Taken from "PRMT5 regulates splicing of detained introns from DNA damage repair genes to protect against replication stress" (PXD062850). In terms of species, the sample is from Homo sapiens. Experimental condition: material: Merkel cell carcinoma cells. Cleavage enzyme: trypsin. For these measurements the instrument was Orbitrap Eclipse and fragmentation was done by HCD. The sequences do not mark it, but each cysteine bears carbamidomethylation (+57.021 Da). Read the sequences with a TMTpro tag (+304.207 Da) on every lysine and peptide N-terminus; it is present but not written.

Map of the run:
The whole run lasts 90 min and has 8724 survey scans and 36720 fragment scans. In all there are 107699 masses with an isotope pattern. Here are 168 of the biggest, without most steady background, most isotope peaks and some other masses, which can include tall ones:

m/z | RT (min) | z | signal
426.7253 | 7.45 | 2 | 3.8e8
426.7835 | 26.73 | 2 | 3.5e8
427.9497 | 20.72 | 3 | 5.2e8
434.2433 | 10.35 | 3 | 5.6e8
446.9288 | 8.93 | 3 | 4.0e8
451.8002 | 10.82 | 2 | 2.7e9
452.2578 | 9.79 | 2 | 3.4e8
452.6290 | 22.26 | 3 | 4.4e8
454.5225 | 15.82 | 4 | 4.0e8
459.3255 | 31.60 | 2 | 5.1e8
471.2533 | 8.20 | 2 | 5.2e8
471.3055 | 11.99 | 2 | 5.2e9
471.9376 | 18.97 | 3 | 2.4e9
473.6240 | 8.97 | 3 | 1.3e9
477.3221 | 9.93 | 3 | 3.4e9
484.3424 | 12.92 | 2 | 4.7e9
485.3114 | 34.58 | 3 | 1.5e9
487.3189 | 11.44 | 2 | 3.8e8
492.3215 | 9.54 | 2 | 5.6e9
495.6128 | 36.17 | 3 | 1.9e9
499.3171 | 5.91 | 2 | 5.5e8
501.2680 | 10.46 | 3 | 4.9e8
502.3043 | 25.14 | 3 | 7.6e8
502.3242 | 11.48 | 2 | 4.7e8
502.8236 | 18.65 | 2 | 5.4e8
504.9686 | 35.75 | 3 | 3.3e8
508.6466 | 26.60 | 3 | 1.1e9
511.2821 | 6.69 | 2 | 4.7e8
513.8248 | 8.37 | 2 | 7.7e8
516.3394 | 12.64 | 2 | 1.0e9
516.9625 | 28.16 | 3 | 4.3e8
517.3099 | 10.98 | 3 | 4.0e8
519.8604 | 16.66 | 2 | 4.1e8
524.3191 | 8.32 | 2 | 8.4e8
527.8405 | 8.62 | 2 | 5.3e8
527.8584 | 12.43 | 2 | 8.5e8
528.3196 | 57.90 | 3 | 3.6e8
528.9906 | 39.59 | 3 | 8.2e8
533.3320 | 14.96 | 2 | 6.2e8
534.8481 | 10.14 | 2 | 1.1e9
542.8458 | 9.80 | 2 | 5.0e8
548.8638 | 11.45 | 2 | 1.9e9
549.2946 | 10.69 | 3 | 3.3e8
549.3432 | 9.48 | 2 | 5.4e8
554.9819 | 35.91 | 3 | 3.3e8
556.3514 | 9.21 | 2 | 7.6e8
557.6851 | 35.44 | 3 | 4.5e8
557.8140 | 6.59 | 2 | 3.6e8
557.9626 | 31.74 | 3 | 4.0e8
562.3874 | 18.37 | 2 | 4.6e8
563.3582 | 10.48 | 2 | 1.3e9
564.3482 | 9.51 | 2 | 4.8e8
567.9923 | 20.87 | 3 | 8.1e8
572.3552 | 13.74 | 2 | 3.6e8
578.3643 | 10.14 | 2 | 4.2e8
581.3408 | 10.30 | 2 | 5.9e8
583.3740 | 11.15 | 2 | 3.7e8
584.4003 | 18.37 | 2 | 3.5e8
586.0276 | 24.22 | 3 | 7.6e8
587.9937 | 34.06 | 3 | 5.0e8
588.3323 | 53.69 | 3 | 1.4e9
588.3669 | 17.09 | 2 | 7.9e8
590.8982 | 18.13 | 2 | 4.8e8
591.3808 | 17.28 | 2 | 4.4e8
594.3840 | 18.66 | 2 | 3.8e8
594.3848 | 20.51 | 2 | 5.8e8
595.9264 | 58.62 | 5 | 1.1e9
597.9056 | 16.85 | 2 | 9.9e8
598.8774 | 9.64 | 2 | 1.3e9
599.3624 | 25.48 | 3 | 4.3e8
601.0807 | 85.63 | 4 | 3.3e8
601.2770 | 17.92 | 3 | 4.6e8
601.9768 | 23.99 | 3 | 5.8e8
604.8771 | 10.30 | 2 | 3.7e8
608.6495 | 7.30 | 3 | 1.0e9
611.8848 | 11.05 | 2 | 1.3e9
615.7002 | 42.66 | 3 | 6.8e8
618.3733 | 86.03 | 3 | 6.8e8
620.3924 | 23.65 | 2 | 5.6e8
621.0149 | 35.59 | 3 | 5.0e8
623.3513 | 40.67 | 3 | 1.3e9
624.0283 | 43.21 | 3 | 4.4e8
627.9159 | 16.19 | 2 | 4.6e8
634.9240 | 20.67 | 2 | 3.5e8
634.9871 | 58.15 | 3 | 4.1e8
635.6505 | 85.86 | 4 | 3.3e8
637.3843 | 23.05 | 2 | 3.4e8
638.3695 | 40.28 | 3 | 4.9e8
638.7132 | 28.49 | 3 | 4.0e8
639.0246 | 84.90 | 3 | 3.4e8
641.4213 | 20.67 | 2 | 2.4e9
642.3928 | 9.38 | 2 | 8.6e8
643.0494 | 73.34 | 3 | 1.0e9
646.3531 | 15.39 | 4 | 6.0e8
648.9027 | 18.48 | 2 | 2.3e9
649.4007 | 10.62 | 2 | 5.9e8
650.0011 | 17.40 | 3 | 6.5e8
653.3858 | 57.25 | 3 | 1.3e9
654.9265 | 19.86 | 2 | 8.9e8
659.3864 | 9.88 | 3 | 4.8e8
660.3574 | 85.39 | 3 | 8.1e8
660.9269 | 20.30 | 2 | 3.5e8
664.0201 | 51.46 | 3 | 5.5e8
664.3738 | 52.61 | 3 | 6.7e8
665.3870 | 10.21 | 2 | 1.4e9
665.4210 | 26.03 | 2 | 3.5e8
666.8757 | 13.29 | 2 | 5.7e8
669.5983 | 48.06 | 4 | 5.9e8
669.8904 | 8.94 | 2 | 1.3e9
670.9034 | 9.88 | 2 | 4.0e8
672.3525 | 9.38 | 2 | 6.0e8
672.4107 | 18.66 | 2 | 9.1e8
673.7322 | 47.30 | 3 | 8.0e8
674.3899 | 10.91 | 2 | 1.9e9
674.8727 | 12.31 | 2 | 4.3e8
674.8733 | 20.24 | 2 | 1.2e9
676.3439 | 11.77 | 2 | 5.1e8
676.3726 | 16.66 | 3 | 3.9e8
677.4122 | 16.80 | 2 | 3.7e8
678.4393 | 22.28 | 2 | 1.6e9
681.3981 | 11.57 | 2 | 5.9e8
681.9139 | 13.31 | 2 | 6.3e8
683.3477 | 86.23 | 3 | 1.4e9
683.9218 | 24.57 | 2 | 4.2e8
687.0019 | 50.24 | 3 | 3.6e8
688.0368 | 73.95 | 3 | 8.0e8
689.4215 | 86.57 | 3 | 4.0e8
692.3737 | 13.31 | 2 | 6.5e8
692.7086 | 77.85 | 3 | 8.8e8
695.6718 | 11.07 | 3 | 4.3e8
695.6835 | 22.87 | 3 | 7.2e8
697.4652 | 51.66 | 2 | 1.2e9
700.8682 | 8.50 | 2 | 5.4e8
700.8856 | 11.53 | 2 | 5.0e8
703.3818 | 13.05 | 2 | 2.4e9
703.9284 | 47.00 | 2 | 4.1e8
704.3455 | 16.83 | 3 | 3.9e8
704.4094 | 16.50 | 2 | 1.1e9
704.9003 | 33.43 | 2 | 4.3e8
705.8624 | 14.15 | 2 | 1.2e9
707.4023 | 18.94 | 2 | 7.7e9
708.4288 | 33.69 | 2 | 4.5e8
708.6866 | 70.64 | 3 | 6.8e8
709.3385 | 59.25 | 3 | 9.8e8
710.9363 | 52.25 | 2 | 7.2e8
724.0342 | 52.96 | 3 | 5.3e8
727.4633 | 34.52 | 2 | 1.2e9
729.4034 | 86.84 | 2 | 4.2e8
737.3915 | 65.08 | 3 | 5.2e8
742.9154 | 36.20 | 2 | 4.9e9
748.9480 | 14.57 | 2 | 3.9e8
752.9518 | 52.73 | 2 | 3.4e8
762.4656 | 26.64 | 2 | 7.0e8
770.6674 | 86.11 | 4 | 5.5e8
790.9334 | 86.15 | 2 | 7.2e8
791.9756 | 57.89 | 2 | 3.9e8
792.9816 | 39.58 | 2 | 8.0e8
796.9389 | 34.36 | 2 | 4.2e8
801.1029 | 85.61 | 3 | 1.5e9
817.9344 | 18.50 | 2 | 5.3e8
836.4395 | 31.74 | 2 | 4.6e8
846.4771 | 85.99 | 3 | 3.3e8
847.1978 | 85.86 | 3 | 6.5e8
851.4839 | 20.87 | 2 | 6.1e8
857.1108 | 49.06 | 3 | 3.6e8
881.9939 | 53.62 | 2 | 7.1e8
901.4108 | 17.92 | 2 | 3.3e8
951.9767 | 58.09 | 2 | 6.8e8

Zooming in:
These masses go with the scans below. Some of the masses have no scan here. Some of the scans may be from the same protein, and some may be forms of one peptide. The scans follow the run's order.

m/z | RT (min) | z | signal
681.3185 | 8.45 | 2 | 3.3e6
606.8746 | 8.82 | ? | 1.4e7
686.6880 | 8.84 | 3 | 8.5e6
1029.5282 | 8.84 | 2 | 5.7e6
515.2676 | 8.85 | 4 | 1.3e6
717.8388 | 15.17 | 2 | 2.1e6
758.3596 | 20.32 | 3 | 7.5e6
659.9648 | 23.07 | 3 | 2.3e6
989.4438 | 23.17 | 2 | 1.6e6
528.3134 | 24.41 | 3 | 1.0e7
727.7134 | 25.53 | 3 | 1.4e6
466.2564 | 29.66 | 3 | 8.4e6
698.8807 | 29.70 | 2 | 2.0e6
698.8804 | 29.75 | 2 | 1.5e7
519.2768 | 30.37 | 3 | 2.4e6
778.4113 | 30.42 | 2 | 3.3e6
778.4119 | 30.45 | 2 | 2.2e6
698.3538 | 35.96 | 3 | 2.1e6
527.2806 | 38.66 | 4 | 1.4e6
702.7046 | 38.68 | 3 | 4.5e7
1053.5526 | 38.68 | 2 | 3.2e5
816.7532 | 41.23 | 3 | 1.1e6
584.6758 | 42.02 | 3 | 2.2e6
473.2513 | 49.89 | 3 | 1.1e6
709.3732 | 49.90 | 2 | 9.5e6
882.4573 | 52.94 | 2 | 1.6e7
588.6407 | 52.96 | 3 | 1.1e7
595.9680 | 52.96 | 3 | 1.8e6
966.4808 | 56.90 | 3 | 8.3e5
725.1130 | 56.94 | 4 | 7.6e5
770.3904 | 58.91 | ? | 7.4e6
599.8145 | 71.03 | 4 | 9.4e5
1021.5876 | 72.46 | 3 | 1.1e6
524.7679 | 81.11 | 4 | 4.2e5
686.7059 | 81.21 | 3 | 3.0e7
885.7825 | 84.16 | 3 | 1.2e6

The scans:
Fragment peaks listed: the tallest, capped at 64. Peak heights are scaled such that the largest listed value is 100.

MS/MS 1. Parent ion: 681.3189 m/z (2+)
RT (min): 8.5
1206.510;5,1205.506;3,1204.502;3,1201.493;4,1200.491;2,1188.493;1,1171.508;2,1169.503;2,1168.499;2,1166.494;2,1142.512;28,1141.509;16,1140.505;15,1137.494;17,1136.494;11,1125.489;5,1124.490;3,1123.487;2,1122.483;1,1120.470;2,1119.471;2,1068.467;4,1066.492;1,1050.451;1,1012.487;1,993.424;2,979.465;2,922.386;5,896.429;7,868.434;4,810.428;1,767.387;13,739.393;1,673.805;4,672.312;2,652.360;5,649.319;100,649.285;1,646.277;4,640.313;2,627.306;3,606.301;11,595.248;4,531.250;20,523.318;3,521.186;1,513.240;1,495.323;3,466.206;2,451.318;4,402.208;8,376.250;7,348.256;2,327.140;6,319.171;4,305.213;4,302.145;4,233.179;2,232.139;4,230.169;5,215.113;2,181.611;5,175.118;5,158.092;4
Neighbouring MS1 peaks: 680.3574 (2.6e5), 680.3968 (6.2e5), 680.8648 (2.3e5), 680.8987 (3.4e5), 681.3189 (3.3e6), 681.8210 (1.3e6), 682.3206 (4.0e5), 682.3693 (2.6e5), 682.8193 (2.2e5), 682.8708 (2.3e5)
Ranked matches: {"AFEDEM(ox)SGR": 0.99}
Protein: Spectrin beta chain, non-erythrocytic 1 (SPTBN1, Q01082)
Fragment ions: y1 175.118, y2 232.139, y3 319.171, y4 466.206, y5 595.248, b1 376.250, b2 523.318, b3 652.360, b4 767.387, b5 896.429, y1-NH3 158.092, y2-NH3 215.113, y3-NH3 302.145, y4-CH4SO 402.208, y5-CH4SO 531.250, y6-CH4SO 646.277, y8-CH4SO 922.386, b6-CH4SO 979.465, b7-CH4SO 1066.492, b8-H2O 1169.503, a1 348.256, a2 495.323, a4 739.393, a5 868.434, p-CH4SO²⁺ 649.319, p-H2O²⁺ 672.312, tag ion 305.213

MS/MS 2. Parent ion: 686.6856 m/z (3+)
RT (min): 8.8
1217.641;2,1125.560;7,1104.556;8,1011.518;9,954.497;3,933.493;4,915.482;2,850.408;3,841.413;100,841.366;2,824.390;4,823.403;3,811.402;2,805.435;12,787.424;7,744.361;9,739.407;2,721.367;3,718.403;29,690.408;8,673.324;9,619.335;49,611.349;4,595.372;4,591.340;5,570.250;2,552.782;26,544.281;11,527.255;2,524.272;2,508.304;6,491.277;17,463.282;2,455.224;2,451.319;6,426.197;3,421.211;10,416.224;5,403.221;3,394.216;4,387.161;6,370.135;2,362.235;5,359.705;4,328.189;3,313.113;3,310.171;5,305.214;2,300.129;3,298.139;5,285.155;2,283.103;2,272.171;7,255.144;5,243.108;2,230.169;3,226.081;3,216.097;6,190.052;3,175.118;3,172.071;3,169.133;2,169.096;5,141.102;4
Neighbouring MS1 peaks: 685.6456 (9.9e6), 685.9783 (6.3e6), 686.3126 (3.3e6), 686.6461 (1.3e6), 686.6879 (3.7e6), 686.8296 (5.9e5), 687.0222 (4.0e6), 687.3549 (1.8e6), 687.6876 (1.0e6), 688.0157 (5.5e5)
Ranked matches: {"GEQVSQNGLPAEQGSPR": 0.99}
Protein: Spectrin beta chain, non-erythrocytic 1 (SPTBN1, Q01082)
Fragment ions: y1 175.118, y2 272.171, y4 416.224, y5 544.281, y6 673.324, y7 744.361, y8 841.413, y8²⁺ 421.211, y9 954.497, y10 1011.518, y11 1125.560, b1 362.235, b2 491.277, b3 619.335, b4 718.403, b5 805.435, b6 933.493, b8 1104.556, b9 1217.641, y2-NH3 255.144, y5-NH3 527.255, y8-H2O 823.403, y8-NH3 824.390, b5-H2O 787.424, b6-H2O 915.482, a2 463.282, a3 591.340, a4 690.408, PA-CO internal 141.102, PA internal 169.096, NG internal 172.071, SQ internal 216.097, QN internal 243.108, NGL internal 285.155, PAE internal 298.139, QNG internal 300.129, SQNG internal 387.161, PAEQ internal 426.197, PAEQGS internal 570.250, tag ion 305.214

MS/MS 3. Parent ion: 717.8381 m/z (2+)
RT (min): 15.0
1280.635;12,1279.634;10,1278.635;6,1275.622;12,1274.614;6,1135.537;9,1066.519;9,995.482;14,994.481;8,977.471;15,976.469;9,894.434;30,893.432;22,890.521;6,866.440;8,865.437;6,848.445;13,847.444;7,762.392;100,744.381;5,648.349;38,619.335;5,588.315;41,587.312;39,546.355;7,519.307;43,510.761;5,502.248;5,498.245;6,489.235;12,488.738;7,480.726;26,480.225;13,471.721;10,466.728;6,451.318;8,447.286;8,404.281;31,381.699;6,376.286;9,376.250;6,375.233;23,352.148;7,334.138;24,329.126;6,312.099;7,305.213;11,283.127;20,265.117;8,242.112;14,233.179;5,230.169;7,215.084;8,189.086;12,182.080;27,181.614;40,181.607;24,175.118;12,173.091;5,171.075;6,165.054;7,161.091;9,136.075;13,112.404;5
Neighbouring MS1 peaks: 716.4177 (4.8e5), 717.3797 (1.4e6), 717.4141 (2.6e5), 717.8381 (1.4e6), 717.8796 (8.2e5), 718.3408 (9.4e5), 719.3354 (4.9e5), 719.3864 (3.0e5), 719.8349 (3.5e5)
Ranked matches: {"VDENMTASTY": 0.99}
Protein: Protein TANC2 (TANC2, Q9HCD6)
Fragment ions: y1 182.080, y2 283.127, b1 404.281, b2 519.307, b3 648.349, b4 762.392, b5 893.432, b6 994.481, y2-H2O 265.117, y3-H2O 352.148, b4-H2O 744.381, b6-H2O 976.469, a1 376.286, a5 865.437, Y immonium 136.075, tag ion 305.213

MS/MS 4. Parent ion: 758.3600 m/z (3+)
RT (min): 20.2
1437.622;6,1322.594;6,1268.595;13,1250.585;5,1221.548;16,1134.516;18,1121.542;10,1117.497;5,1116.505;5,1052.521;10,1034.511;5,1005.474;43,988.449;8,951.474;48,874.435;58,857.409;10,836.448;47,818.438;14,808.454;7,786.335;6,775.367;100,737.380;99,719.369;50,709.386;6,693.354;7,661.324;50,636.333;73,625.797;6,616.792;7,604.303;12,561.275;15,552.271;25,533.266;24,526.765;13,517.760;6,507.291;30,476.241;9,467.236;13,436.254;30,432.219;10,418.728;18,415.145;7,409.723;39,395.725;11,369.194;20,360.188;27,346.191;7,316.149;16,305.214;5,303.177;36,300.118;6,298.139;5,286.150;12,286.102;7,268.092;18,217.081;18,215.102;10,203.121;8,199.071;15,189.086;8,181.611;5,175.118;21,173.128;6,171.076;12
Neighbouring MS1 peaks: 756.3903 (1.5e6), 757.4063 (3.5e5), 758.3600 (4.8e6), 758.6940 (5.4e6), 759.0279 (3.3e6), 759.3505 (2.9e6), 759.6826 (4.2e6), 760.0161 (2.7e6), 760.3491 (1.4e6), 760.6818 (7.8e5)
Ranked matches: {"MAETVDTSEMVNGATEQR": 0.99}
Protein: Spectrin beta chain, non-erythrocytic 1 (SPTBN1, Q01082)
Fragment ions: y1 175.118, y2 303.177, y3 432.219, y4 533.266, y5 604.303, y6 661.324, y7 775.367, y8 874.435, y9 1005.474, y10 1134.516, y11 1221.548, y12 1322.594, y13 1437.622, b1 436.254, b2 507.291, b3 636.333, b4 737.380, b5 836.448, b6 951.474, b7 1052.521, b9 1268.595, y2-NH3 286.150, y8-NH3 857.409, y9-NH3 988.449, y10-H2O 1116.505, y10-NH3 1117.497, b4-H2O 719.369, b5-H2O 818.438, b7-H2O 1034.511, b8-H2O 1121.542, b9-H2O 1250.585, a4 709.386, a5 808.454, TS-H2O internal 171.076, TS internal 189.086, DT-H2O internal 199.071, VD internal 215.102, DT internal 217.081, TVD-H2O internal 298.139, TVD internal 316.149, tag ion 305.214

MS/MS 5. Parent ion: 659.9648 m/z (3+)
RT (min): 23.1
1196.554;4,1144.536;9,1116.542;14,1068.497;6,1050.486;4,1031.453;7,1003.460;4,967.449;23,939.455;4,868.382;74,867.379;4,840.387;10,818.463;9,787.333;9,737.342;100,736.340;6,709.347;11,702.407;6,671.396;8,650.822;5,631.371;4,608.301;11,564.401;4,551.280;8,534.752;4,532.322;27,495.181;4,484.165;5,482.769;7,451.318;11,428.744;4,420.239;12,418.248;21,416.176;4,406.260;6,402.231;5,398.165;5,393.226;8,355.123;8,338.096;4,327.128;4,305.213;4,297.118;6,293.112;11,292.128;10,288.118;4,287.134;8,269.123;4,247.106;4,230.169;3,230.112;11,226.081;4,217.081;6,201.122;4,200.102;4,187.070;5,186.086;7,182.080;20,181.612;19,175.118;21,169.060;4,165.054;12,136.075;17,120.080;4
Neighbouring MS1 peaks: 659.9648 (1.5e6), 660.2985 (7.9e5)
Ranked matches: {"DMGEMVTQGQTDAQY": 0.99}
Protein: Spectrin beta chain, non-erythrocytic 1 (SPTBN1, Q01082)
Fragment ions: y1 182.080, b1 420.239, b2 551.280, b3 608.301, b4 737.342, b5 868.382, b6 967.449, b7 1068.497, b8 1196.554, y2-H2O 292.128, y2-NH3 293.112, b7-H2O 1050.486, a4 709.347, a5 840.387, a6 939.455, GE-H2O internal 169.060, QG internal 186.086, GE internal 187.070, AQ internal 200.102, VT internal 201.122, TD internal 217.081, TQ internal 230.112, TQG-H2O internal 269.123, TQG internal 287.134, TDA internal 288.118, QTDA internal 416.176, Y immonium 136.075, tag ion 305.213

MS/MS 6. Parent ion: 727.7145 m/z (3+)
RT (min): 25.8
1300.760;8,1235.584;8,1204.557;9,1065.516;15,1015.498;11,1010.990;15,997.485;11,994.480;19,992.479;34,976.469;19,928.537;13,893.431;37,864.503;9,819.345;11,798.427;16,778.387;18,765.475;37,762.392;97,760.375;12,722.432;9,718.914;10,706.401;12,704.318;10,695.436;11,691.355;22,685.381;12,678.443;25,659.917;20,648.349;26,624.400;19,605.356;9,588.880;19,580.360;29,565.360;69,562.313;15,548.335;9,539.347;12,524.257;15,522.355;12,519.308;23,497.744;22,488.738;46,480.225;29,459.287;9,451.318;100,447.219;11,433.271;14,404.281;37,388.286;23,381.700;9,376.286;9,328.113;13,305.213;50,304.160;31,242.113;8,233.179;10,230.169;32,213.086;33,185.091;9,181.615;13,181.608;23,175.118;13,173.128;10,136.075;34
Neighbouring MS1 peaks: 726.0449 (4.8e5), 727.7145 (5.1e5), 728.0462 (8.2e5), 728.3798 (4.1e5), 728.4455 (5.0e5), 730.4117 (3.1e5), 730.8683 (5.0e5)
Against scan 3, the neutral mass is about 746.46 Da heavier. The peaks in common include scan 3's b1, b2, b3, b4, b5 and b6. Shifted by that mass: that scan's y1 to 928.537 (y5 here).
Ranked matches: {"VDENMTASTYSLNK": 0.99}
Protein: Protein TANC2 (TANC2, Q9HCD6)
Fragment ions: y1 451.318, y2 565.360, y3 678.443, y4 765.475, y5 928.537, b1 404.281, b2 519.308, b3 648.349, b4 762.392, b5 893.431, b6 994.480, b7 1065.516, y2-NH3 548.335, b6-H2O 976.469, b9-H2O 1235.584, a1 376.286, Y immonium 136.075, tag ion 305.213

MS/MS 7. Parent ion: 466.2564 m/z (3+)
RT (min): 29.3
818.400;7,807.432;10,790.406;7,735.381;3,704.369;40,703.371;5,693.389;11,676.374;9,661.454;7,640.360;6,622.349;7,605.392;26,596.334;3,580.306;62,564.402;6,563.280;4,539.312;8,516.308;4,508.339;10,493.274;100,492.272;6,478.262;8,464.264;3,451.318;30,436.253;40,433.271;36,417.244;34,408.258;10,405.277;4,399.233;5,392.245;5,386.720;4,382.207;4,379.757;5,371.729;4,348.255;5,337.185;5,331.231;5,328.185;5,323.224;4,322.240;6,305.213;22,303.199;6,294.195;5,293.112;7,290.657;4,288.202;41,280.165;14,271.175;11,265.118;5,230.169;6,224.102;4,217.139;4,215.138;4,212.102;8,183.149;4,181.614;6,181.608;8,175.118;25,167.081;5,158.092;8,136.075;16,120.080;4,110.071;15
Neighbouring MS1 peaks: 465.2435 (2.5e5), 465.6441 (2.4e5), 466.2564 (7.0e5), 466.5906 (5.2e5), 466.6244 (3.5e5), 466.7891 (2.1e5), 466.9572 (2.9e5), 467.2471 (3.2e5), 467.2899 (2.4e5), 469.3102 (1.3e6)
Ranked matches: {"MGPNIYELR": 0.99}
Protein: Protein NipSnap homolog 1 (NIPSNAP1, Q9BPW8)
Fragment ions: y1 175.118, y2 288.202, y3 417.244, y4 580.306, y4²⁺ 290.657, y5 693.389, y6 807.432, b1 436.253, b2 493.274, b4 704.369, y1-NH3 158.092, y2-NH3 271.175, y3-H2O 399.233, y4-NH3 563.280, y6-NH3 790.406, a1 408.258, a4 676.374, PN internal 212.102, YE-CO internal 265.118, YE internal 293.112, GPNI internal 382.207, Y immonium 136.075, tag ion 305.213

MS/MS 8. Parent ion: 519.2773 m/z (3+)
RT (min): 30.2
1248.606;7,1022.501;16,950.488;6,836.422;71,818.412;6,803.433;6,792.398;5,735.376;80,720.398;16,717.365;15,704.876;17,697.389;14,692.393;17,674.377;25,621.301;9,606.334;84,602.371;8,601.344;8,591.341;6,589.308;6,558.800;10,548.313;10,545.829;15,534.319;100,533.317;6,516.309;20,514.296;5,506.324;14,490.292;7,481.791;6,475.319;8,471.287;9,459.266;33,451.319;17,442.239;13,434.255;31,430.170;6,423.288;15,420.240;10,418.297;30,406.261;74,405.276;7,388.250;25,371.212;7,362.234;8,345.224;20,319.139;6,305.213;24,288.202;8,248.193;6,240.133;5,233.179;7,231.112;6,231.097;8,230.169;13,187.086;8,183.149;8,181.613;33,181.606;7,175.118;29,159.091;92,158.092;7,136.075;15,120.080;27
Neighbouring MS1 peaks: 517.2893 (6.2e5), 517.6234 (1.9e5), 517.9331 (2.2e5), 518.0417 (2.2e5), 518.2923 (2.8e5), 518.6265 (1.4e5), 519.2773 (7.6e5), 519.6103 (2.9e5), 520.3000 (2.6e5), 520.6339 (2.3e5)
Ranked matches: {"TQWTEFNGIR": 0.99}
Protein: Inactive ubiquitin thioesterase OTULINL (OTULINL, Q9NUU6)
Fragment ions: y1 175.118, y2 288.202, y3 345.224, y4 459.266, y5 606.334, y6 735.376, y7 836.422, y8 1022.501, b1 406.261, b2 534.319, b3 720.398, b5 950.488, y1-NH3 158.092, y4-NH3 442.239, y5-NH3 589.308, y6-H2O 717.365, y7-H2O 818.412, b2-H2O 516.309, b4-H2O 803.433, a2 506.324, TE internal 231.097, FNG internal 319.139, F immonium 120.080, W immonium 159.091, tag ion 305.213

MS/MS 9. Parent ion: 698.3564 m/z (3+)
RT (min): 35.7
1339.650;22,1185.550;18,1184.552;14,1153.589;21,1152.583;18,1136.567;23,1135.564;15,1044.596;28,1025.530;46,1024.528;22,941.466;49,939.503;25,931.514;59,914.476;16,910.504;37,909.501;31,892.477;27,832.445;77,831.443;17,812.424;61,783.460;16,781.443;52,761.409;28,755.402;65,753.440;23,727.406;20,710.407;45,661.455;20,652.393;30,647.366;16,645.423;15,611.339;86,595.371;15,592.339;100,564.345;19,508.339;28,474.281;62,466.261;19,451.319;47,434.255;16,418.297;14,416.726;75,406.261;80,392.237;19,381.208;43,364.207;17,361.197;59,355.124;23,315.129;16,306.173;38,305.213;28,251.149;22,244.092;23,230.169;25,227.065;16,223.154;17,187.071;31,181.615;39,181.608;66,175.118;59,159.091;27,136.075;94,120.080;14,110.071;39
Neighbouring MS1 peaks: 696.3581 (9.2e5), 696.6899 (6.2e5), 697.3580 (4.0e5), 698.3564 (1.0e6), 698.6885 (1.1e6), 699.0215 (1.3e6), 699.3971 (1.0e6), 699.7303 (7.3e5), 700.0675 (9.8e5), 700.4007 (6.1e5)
Ranked matches: {"TWYGEQDQAVHLWR": 0.99}
Protein: Protein NipSnap homolog 1 (NIPSNAP1, Q9BPW8) (or a close relative)
Fragment ions: y1 175.118, y2 361.197, y3 474.281, y4 611.339, y4²⁺ 306.173, y5 710.407, y6 781.443, y7 909.501, y8 1024.528, y9 1152.583, b1 406.261, b2 592.339, b3 755.402, b4 812.424, b5 941.466, b7 1184.552, y7-NH3 892.477, y9-NH3 1135.564, a2 564.345, a3 727.406, GE internal 187.071, HL-CO internal 223.154, QD internal 244.092, HL internal 251.149, GEQ internal 315.129, H immonium 110.071, Y immonium 136.075, W immonium 159.091, tag ion 305.213, y9+i 1153.589, b7+i 1185.550

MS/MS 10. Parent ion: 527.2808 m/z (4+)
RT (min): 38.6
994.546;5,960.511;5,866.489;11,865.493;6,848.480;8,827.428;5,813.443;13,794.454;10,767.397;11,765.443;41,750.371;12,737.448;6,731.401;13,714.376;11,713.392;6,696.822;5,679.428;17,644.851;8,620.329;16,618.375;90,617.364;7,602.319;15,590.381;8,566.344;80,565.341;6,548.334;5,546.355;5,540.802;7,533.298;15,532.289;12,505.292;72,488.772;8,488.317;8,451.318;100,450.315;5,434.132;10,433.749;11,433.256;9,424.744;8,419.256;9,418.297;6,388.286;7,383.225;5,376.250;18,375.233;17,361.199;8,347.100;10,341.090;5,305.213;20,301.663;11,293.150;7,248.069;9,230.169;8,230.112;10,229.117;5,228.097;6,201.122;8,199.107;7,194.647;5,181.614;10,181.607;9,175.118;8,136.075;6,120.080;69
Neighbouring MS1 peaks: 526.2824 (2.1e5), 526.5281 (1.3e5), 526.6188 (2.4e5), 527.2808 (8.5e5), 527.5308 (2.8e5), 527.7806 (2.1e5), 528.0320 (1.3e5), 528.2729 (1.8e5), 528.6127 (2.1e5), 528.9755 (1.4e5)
Ranked matches: {"AELFTQSCADLDK": 0.99}
Protein: Spectrin beta chain, non-erythrocytic 1 (SPTBN1, Q01082)
Fragment ions: y1 451.318, y2 566.344, y3 679.428, y4 794.454, y5 865.493, b1 376.250, b2 505.292, b3 618.375, b4 765.443, b5 866.489, b6 994.546, y2-H2O 548.334, b5-H2O 848.480, a3 590.381, a4 737.448, DL-CO internal 201.122, DL internal 229.117, TQ internal 230.112, SC internal 248.069, CAD internal 347.100, SCAD internal 434.132, F immonium 120.080, tag ion 305.213

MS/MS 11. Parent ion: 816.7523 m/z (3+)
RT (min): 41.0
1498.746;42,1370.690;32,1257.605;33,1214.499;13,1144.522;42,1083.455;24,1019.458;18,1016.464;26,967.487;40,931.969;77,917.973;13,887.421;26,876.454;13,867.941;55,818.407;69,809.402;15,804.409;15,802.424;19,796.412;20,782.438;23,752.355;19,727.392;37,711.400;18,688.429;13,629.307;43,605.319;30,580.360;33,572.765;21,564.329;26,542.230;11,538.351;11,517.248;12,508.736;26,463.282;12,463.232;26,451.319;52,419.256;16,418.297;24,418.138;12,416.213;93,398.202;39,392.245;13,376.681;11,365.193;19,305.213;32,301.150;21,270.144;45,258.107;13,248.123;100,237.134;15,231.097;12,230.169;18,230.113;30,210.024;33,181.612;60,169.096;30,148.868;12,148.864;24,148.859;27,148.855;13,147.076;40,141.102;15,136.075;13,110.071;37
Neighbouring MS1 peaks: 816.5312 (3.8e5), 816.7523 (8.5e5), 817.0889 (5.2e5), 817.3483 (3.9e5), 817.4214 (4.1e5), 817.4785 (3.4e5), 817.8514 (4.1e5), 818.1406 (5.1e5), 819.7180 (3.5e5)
Ranked matches: {"SATYCEQLLQHVQAVPATQ": 0.99}
Protein: Dynein axonemal assembly factor 5 (DNAAF5, Q86Y56)
Fragment ions: y1 147.076, y2 248.123, y4 416.213, b1 392.245, b2 463.282, b3 564.329, b4 727.392, b5 887.421, b6 1016.464, b7 1144.522, b8 1257.605, b9 1370.690, b10 1498.746, b11²⁺ 818.407, b12²⁺ 867.941, b13²⁺ 931.969, b14²⁺ 967.487, y2-H2O 230.113, y2-NH3 231.097, y3-H2O 301.150, y4-H2O 398.202, y8-NH3 796.412, b11-H2O²⁺ 809.402, PA-CO internal 141.102, PA internal 169.096, HV internal 237.134, EQ internal 258.107, PAT internal 270.144, QHV internal 365.193, CEQ internal 418.138, H immonium 110.071, Y immonium 136.075, tag ion 305.213

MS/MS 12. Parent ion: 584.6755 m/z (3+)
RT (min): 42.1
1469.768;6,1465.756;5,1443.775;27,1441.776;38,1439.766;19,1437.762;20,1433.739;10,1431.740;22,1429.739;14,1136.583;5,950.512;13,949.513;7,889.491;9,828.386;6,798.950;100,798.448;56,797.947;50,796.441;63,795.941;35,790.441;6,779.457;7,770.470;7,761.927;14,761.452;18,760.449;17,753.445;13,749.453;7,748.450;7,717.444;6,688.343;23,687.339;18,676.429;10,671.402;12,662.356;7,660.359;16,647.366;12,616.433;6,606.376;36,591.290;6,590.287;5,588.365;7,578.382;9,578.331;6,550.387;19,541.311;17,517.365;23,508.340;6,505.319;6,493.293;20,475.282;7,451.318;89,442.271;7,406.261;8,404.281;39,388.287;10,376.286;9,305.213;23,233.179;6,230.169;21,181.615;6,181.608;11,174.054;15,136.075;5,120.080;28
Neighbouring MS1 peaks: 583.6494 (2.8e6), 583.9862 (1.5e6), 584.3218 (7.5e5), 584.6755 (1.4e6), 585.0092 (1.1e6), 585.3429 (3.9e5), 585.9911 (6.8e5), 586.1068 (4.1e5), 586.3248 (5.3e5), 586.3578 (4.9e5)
Ranked matches: {"VLVLSQDYGK + a sodium ion in place of a proton (+21.982 Da) (site open)": 0.90}
Protein: Spectrin beta chain, non-erythrocytic 1 (SPTBN1, Q01082)
Fragment ions: y1 451.318, y2 508.340, y3 671.402, y7 1136.583, b1 404.281, b2 517.365, b3 616.433, a1 376.286, Y immonium 136.075, tag ion 305.213

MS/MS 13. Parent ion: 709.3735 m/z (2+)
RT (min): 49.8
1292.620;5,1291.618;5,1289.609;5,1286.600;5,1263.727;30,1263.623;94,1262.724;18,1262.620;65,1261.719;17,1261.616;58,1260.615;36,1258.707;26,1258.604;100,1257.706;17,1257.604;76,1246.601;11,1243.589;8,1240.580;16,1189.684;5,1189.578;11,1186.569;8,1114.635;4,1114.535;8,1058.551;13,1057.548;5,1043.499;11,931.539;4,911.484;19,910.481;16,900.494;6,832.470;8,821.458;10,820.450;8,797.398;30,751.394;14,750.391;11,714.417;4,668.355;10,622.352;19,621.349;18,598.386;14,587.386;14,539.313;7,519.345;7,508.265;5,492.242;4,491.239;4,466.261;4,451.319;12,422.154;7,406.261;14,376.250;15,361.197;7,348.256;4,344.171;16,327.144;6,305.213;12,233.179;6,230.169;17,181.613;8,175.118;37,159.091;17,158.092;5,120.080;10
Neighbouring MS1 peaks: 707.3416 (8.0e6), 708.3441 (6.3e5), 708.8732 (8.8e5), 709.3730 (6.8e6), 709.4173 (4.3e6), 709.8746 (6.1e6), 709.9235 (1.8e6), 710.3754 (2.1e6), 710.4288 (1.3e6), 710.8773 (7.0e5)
Ranked matches: {"AYEELFWR": 0.99}
Protein: Inactive ubiquitin thioesterase OTULINL (OTULINL, Q9NUU6)
Fragment ions: y1 175.118, y2 361.197, y3 508.265, y4 621.349, y5 750.391, b1 376.250, b2 539.313, b3 668.355, b4 797.398, b5 910.481, b6 1057.548, y1-NH3 158.092, y2-NH3 344.171, y3-NH3 491.239, a1 348.256, F immonium 120.080, W immonium 159.091, tag ion 305.213

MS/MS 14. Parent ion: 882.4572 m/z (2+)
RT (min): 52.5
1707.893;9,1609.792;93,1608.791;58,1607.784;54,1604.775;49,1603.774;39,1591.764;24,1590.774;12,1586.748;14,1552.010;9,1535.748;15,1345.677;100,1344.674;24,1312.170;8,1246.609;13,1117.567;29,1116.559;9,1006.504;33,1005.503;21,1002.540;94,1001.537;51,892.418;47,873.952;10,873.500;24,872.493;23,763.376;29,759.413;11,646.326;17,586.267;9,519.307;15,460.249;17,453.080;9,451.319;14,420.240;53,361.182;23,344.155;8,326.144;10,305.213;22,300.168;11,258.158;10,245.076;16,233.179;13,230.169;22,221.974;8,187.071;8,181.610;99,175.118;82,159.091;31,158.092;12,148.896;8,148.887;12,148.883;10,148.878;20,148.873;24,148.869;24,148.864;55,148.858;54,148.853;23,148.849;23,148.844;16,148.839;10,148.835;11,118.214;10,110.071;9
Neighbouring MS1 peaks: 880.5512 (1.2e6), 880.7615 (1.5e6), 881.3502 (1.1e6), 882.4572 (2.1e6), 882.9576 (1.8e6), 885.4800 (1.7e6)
Ranked matches: {"DVEDEILWVGER": 0.99}
Protein: Spectrin beta chain, non-erythrocytic 1 (SPTBN1, Q01082)
Fragment ions: y1 175.118, y3 361.182, y4 460.249, y5 646.326, y6 759.413, y7 872.493, y8 1001.537, y9 1116.559, y11 1344.674, b1 420.240, b2 519.307, b4 763.376, b5 892.418, b6 1005.503, y1-NH3 158.092, y3-NH3 344.155, W immonium 159.091, tag ion 305.213, y7+i 873.500

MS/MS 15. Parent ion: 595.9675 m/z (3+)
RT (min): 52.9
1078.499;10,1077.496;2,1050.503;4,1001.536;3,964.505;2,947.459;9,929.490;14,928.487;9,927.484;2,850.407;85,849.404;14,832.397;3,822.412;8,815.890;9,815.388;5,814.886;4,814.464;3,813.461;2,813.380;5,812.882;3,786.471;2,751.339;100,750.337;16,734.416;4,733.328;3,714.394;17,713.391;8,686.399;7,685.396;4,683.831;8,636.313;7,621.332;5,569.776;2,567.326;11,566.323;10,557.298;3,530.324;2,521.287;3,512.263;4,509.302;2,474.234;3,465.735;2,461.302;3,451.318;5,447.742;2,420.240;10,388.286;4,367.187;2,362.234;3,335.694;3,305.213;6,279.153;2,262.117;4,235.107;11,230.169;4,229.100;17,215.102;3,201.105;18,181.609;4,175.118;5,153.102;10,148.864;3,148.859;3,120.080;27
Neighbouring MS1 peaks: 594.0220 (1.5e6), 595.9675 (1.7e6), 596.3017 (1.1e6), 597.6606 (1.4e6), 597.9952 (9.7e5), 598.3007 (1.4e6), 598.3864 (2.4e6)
Ranked matches: unknown

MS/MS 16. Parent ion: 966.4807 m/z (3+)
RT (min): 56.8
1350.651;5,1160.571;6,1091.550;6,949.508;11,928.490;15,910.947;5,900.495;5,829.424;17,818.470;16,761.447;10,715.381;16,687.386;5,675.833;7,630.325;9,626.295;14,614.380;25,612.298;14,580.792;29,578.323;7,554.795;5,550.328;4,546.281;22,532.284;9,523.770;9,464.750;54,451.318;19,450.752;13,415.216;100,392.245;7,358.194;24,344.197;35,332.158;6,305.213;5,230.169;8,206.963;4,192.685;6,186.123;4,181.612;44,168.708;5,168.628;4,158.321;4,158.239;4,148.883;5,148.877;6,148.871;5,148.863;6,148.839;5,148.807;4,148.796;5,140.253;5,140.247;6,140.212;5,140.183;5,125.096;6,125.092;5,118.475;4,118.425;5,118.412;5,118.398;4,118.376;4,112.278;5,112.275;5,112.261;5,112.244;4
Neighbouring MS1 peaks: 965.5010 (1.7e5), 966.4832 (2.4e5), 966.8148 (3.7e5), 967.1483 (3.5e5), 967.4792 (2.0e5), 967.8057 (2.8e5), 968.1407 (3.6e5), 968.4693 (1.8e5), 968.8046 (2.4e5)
Ranked matches: {"SWHNVYCVINNQEMGFYK": 0.99}
Protein: Spectrin beta chain, non-erythrocytic 1 (SPTBN1, Q01082)
Fragment ions: y1 451.318, y2 614.380, y3 761.447, y4 818.470, y5 949.508, b1 392.245, b2 578.323, b3 715.381, b3²⁺ 358.194, b4 829.424, b4²⁺ 415.216, b5 928.490, b5²⁺ 464.750, b6 1091.550, b6²⁺ 546.281, b7²⁺ 626.295, b8 1350.651, b8²⁺ 675.833, a2 550.328, a3 687.386, a5 900.495, tag ion 305.213

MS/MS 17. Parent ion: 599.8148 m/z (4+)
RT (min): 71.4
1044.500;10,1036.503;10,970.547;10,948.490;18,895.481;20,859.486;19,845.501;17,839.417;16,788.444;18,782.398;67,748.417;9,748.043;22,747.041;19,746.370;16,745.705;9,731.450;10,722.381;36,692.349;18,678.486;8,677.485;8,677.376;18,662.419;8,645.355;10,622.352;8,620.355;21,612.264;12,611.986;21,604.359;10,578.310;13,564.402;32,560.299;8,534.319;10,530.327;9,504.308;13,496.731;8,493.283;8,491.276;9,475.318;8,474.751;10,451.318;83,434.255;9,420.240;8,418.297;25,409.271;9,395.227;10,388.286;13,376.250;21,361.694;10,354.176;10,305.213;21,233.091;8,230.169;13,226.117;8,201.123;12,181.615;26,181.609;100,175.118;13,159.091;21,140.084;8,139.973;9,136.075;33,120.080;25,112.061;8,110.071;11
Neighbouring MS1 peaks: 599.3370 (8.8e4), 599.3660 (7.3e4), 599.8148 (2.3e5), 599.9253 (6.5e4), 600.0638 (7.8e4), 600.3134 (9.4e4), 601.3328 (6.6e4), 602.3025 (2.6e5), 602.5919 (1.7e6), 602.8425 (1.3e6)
Ranked matches: {"DASVAEAWLLGQEPYLSSR": 0.99}
Protein: Spectrin beta chain, non-erythrocytic 1 (SPTBN1, Q01082)
Fragment ions: y1 175.118, y6 722.381, y6²⁺ 361.694, y9 1036.503, b1 420.240, b2 491.276, b3 578.310, b4 677.376, b5 748.417, b7 948.490, b3-H2O 560.299, Y immonium 136.075, W immonium 159.091, tag ion 305.213

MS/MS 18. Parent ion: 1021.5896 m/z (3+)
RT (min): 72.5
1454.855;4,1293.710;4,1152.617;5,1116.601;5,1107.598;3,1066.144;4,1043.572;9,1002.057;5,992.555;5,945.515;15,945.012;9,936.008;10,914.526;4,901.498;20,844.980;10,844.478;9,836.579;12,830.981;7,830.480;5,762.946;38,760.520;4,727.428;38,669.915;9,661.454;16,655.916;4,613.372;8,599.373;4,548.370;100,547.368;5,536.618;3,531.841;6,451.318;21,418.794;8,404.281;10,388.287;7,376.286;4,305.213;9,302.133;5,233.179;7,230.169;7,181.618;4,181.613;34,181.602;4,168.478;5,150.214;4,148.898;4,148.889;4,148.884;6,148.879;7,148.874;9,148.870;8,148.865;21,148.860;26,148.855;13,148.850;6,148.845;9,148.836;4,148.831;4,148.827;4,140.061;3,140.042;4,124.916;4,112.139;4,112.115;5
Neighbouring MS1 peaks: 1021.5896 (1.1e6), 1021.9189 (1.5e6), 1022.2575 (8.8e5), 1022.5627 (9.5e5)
Ranked matches: {"VKPEYLDAYNSLTEAVLPK": 0.99}
Protein: Protein NipSnap homolog 1 (NIPSNAP1, Q9BPW8)
Fragment ions: y1 451.318, y2 548.370, y3 661.454, y4 760.520, b1 404.281, b2 836.579, b2²⁺ 418.794, b4²⁺ 531.841, b5²⁺ 613.372, b6²⁺ 669.915, b7²⁺ 727.428, b8²⁺ 762.946, b9²⁺ 844.478, b10²⁺ 901.498, b11²⁺ 945.012, b14²⁺ 1116.601, b11-H2O²⁺ 936.008, b12-H2O²⁺ 992.555, b13-NH3²⁺ 1043.572, b14-H2O²⁺ 1107.598, a1 376.286, TEA internal 302.133, tag ion 305.213, b9²⁺+i 844.980, b11²⁺+i 945.515

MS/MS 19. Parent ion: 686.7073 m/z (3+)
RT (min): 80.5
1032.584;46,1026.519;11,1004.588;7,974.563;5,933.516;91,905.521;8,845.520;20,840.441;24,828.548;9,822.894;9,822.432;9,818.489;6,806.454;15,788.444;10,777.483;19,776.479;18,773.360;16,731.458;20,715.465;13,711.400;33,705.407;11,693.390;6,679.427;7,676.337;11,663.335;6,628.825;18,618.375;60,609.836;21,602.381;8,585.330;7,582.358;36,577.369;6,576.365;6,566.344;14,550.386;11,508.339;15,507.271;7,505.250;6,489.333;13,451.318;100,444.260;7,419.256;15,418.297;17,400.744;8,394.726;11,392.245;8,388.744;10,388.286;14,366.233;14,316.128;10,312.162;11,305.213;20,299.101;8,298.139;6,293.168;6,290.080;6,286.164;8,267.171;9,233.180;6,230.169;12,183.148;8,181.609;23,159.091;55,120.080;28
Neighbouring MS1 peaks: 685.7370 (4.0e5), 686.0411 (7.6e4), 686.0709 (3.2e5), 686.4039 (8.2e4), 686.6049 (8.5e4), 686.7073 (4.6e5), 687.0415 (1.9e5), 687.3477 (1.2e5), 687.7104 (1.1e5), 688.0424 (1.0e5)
Ranked matches: {"LAEISDVWEEMK": 0.99}
Protein: Spectrin beta chain, non-erythrocytic 1 (SPTBN1, Q01082)
Fragment ions: y1 451.318, y2 582.358, y3 711.400, y4 840.441, y5 1026.519, b1 418.297, b2 489.333, b3 618.375, b4 731.458, b5 818.489, b6 933.516, b7 1032.584, y3-H2O 693.390, y4-H2O 822.432, y5-NH3²⁺ 505.250, a6 905.521, a7 1004.588, WE internal 316.128, W immonium 159.091, tag ion 305.213

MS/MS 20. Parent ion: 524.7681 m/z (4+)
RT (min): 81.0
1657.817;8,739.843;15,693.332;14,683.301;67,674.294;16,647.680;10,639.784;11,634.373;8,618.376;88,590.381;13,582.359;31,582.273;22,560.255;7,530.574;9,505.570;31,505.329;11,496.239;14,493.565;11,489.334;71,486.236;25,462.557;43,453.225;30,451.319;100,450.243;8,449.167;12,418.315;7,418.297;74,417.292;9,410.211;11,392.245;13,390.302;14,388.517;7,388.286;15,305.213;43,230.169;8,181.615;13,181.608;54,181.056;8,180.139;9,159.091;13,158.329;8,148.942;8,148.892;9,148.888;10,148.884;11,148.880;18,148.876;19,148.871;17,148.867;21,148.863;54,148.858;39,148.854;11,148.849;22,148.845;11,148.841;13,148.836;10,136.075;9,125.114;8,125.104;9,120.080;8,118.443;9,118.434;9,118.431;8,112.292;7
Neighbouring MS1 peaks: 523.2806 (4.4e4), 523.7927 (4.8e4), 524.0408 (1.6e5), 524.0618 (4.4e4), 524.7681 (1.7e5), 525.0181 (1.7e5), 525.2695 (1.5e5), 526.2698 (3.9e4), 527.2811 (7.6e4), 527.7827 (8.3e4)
Against scan 19, this peptide measures about 37.94 Da heavier. The peaks in common include scan 19's b1, b2, b3, y1 and y2.
Ranked matches: {"LAEISDVWEEMK with a calcium ion in place of two protons (+37.947 Da); the site is not settled": 0.90}
Protein: Spectrin beta chain, non-erythrocytic 1 (SPTBN1, Q01082)
Fragment ions: y1 451.319, y2 582.359, y7²⁺ 639.784, y8²⁺ 683.301, y9²⁺ 739.843, b1 418.297, b2 489.334, b3 618.376, y8-H2O²⁺ 674.294, a1 390.302, a3 590.381, W immonium 159.091, tag ion 305.213

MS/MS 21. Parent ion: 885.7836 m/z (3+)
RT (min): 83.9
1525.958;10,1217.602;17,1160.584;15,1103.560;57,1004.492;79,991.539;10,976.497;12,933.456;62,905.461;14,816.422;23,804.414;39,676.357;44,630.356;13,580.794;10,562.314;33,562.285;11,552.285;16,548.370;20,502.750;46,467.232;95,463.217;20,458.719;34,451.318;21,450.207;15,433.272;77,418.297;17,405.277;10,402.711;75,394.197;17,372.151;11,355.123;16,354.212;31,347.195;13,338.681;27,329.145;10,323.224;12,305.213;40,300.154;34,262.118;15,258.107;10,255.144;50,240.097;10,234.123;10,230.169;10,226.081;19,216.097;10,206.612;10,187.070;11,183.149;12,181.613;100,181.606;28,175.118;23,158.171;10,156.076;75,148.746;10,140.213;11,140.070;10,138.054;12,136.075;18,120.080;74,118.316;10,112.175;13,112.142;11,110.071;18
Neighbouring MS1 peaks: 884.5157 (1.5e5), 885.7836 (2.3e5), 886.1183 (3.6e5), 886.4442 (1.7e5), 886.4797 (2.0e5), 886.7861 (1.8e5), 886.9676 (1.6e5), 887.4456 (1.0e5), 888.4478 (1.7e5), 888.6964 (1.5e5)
Ranked matches: {"QENQEAVGGFFSQIGELYVVH": 0.99}
Protein: Protein NipSnap homolog 1 (NIPSNAP1, Q9BPW8)
Fragment ions: y1 156.076, y2 255.144, y3 354.212, y5 630.356, y7 816.422, b1 433.272, b2 562.314, b3 676.357, b4 804.414, b5 933.456, b6 1004.492, b7 1103.560, b8 1160.584, b9 1217.602, a1 405.277, a5 905.461, a6 976.497, GE internal 187.070, SQ internal 216.097, QE-H2O internal 240.097, QE internal 258.107, GGF internal 262.118, EAV internal 300.154, QEA internal 329.145, ENQ internal 372.151, GELY internal 463.217, H immonium 110.071, F immonium 120.080, Y immonium 136.075, tag ion 305.213

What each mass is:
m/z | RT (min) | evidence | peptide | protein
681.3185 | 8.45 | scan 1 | AFEDEM(ox)SGR | SPTBN1
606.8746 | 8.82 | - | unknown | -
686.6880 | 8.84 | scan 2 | GEQVSQNGLPAEQGSPR | SPTBN1
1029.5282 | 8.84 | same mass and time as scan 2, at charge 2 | GEQVSQNGLPAEQGSPR | SPTBN1
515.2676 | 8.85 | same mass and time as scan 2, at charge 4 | GEQVSQNGLPAEQGSPR | SPTBN1
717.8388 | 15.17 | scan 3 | VDENMTASTY | TANC2
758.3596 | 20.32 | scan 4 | MAETVDTSEMVNGATEQR | SPTBN1
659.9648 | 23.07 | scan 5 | DMGEMVTQGQTDAQY | SPTBN1
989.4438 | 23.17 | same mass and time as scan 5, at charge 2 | DMGEMVTQGQTDAQY | SPTBN1
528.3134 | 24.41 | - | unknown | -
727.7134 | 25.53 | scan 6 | VDENMTASTYSLNK | TANC2
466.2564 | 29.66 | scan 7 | MGPNIYELR | NIPSNAP1
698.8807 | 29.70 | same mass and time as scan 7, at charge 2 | MGPNIYELR | NIPSNAP1
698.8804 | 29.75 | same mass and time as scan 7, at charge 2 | MGPNIYELR | NIPSNAP1
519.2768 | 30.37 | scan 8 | TQWTEFNGIR | OTULINL
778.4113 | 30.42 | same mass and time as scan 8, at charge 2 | TQWTEFNGIR | OTULINL
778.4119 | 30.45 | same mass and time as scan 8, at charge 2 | TQWTEFNGIR | OTULINL
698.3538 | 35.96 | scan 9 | TWYGEQDQAVHLWR | NIPSNAP1 (or a close relative)
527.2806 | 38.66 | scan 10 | AELFTQSCADLDK | SPTBN1
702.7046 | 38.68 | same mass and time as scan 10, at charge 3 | AELFTQSCADLDK | SPTBN1
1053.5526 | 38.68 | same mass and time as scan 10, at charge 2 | AELFTQSCADLDK | SPTBN1
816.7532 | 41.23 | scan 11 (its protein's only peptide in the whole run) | SATYCEQLLQHVQAVPATQ | DNAAF5 (rests on one peptide)
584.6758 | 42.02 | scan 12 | VLVLSQDYGK, carrying a sodium ion in place of a proton (+21.982 Da) at an undetermined site | SPTBN1
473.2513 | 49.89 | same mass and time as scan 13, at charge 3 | AYEELFWR | OTULINL
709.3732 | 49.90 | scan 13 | AYEELFWR | OTULINL
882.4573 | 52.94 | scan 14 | DVEDEILWVGER | SPTBN1
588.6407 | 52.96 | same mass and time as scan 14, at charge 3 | DVEDEILWVGER | SPTBN1
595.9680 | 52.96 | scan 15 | unknown | -
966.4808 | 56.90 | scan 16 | SWHNVYCVINNQEMGFYK | SPTBN1
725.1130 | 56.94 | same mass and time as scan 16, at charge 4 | SWHNVYCVINNQEMGFYK | SPTBN1
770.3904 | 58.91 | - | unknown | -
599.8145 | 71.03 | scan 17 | DASVAEAWLLGQEPYLSSR | SPTBN1
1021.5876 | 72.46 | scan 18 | VKPEYLDAYNSLTEAVLPK | NIPSNAP1
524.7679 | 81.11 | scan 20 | LAEISDVWEEMK plus a calcium ion in place of two protons (+37.947 Da), site not determined | SPTBN1
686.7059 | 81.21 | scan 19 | LAEISDVWEEMK | SPTBN1
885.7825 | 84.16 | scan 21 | QENQEAVGGFFSQIGELYVVH | NIPSNAP1

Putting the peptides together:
- Scans 1, 2, 4, 5, 10, 12, 14, 16, 17, 19 and 20: 10 peptides of Spectrin beta chain, non-erythrocytic 1 (SPTBN1, Q01082). These scans cover residues 549-558, 682-690, 1037-1048, 1123-1137, 1382-1394, 1493-1504, 2025-2043, 2124-2158 and 2221-2238 of its 2364 residues.
- Scans 3 and 6: 2 peptides of Protein TANC2 (TANC2, Q9HCD6). These scans cover residues 228-241 of its 1990 residues.
- Scans 7, 9, 18 and 21: 4 peptides of Protein NipSnap homolog 1 (NIPSNAP1, Q9BPW8). These scans cover residues 79-97, 114-127, 180-188 and 212-232 of its 284 residues. 1 of the peptides could also come from a close relative.
- Scans 8 and 13: 2 peptides of Inactive ubiquitin thioesterase OTULINL (OTULINL, Q9NUU6). These scans cover residues 117-124 and 208-217 of its 356 residues.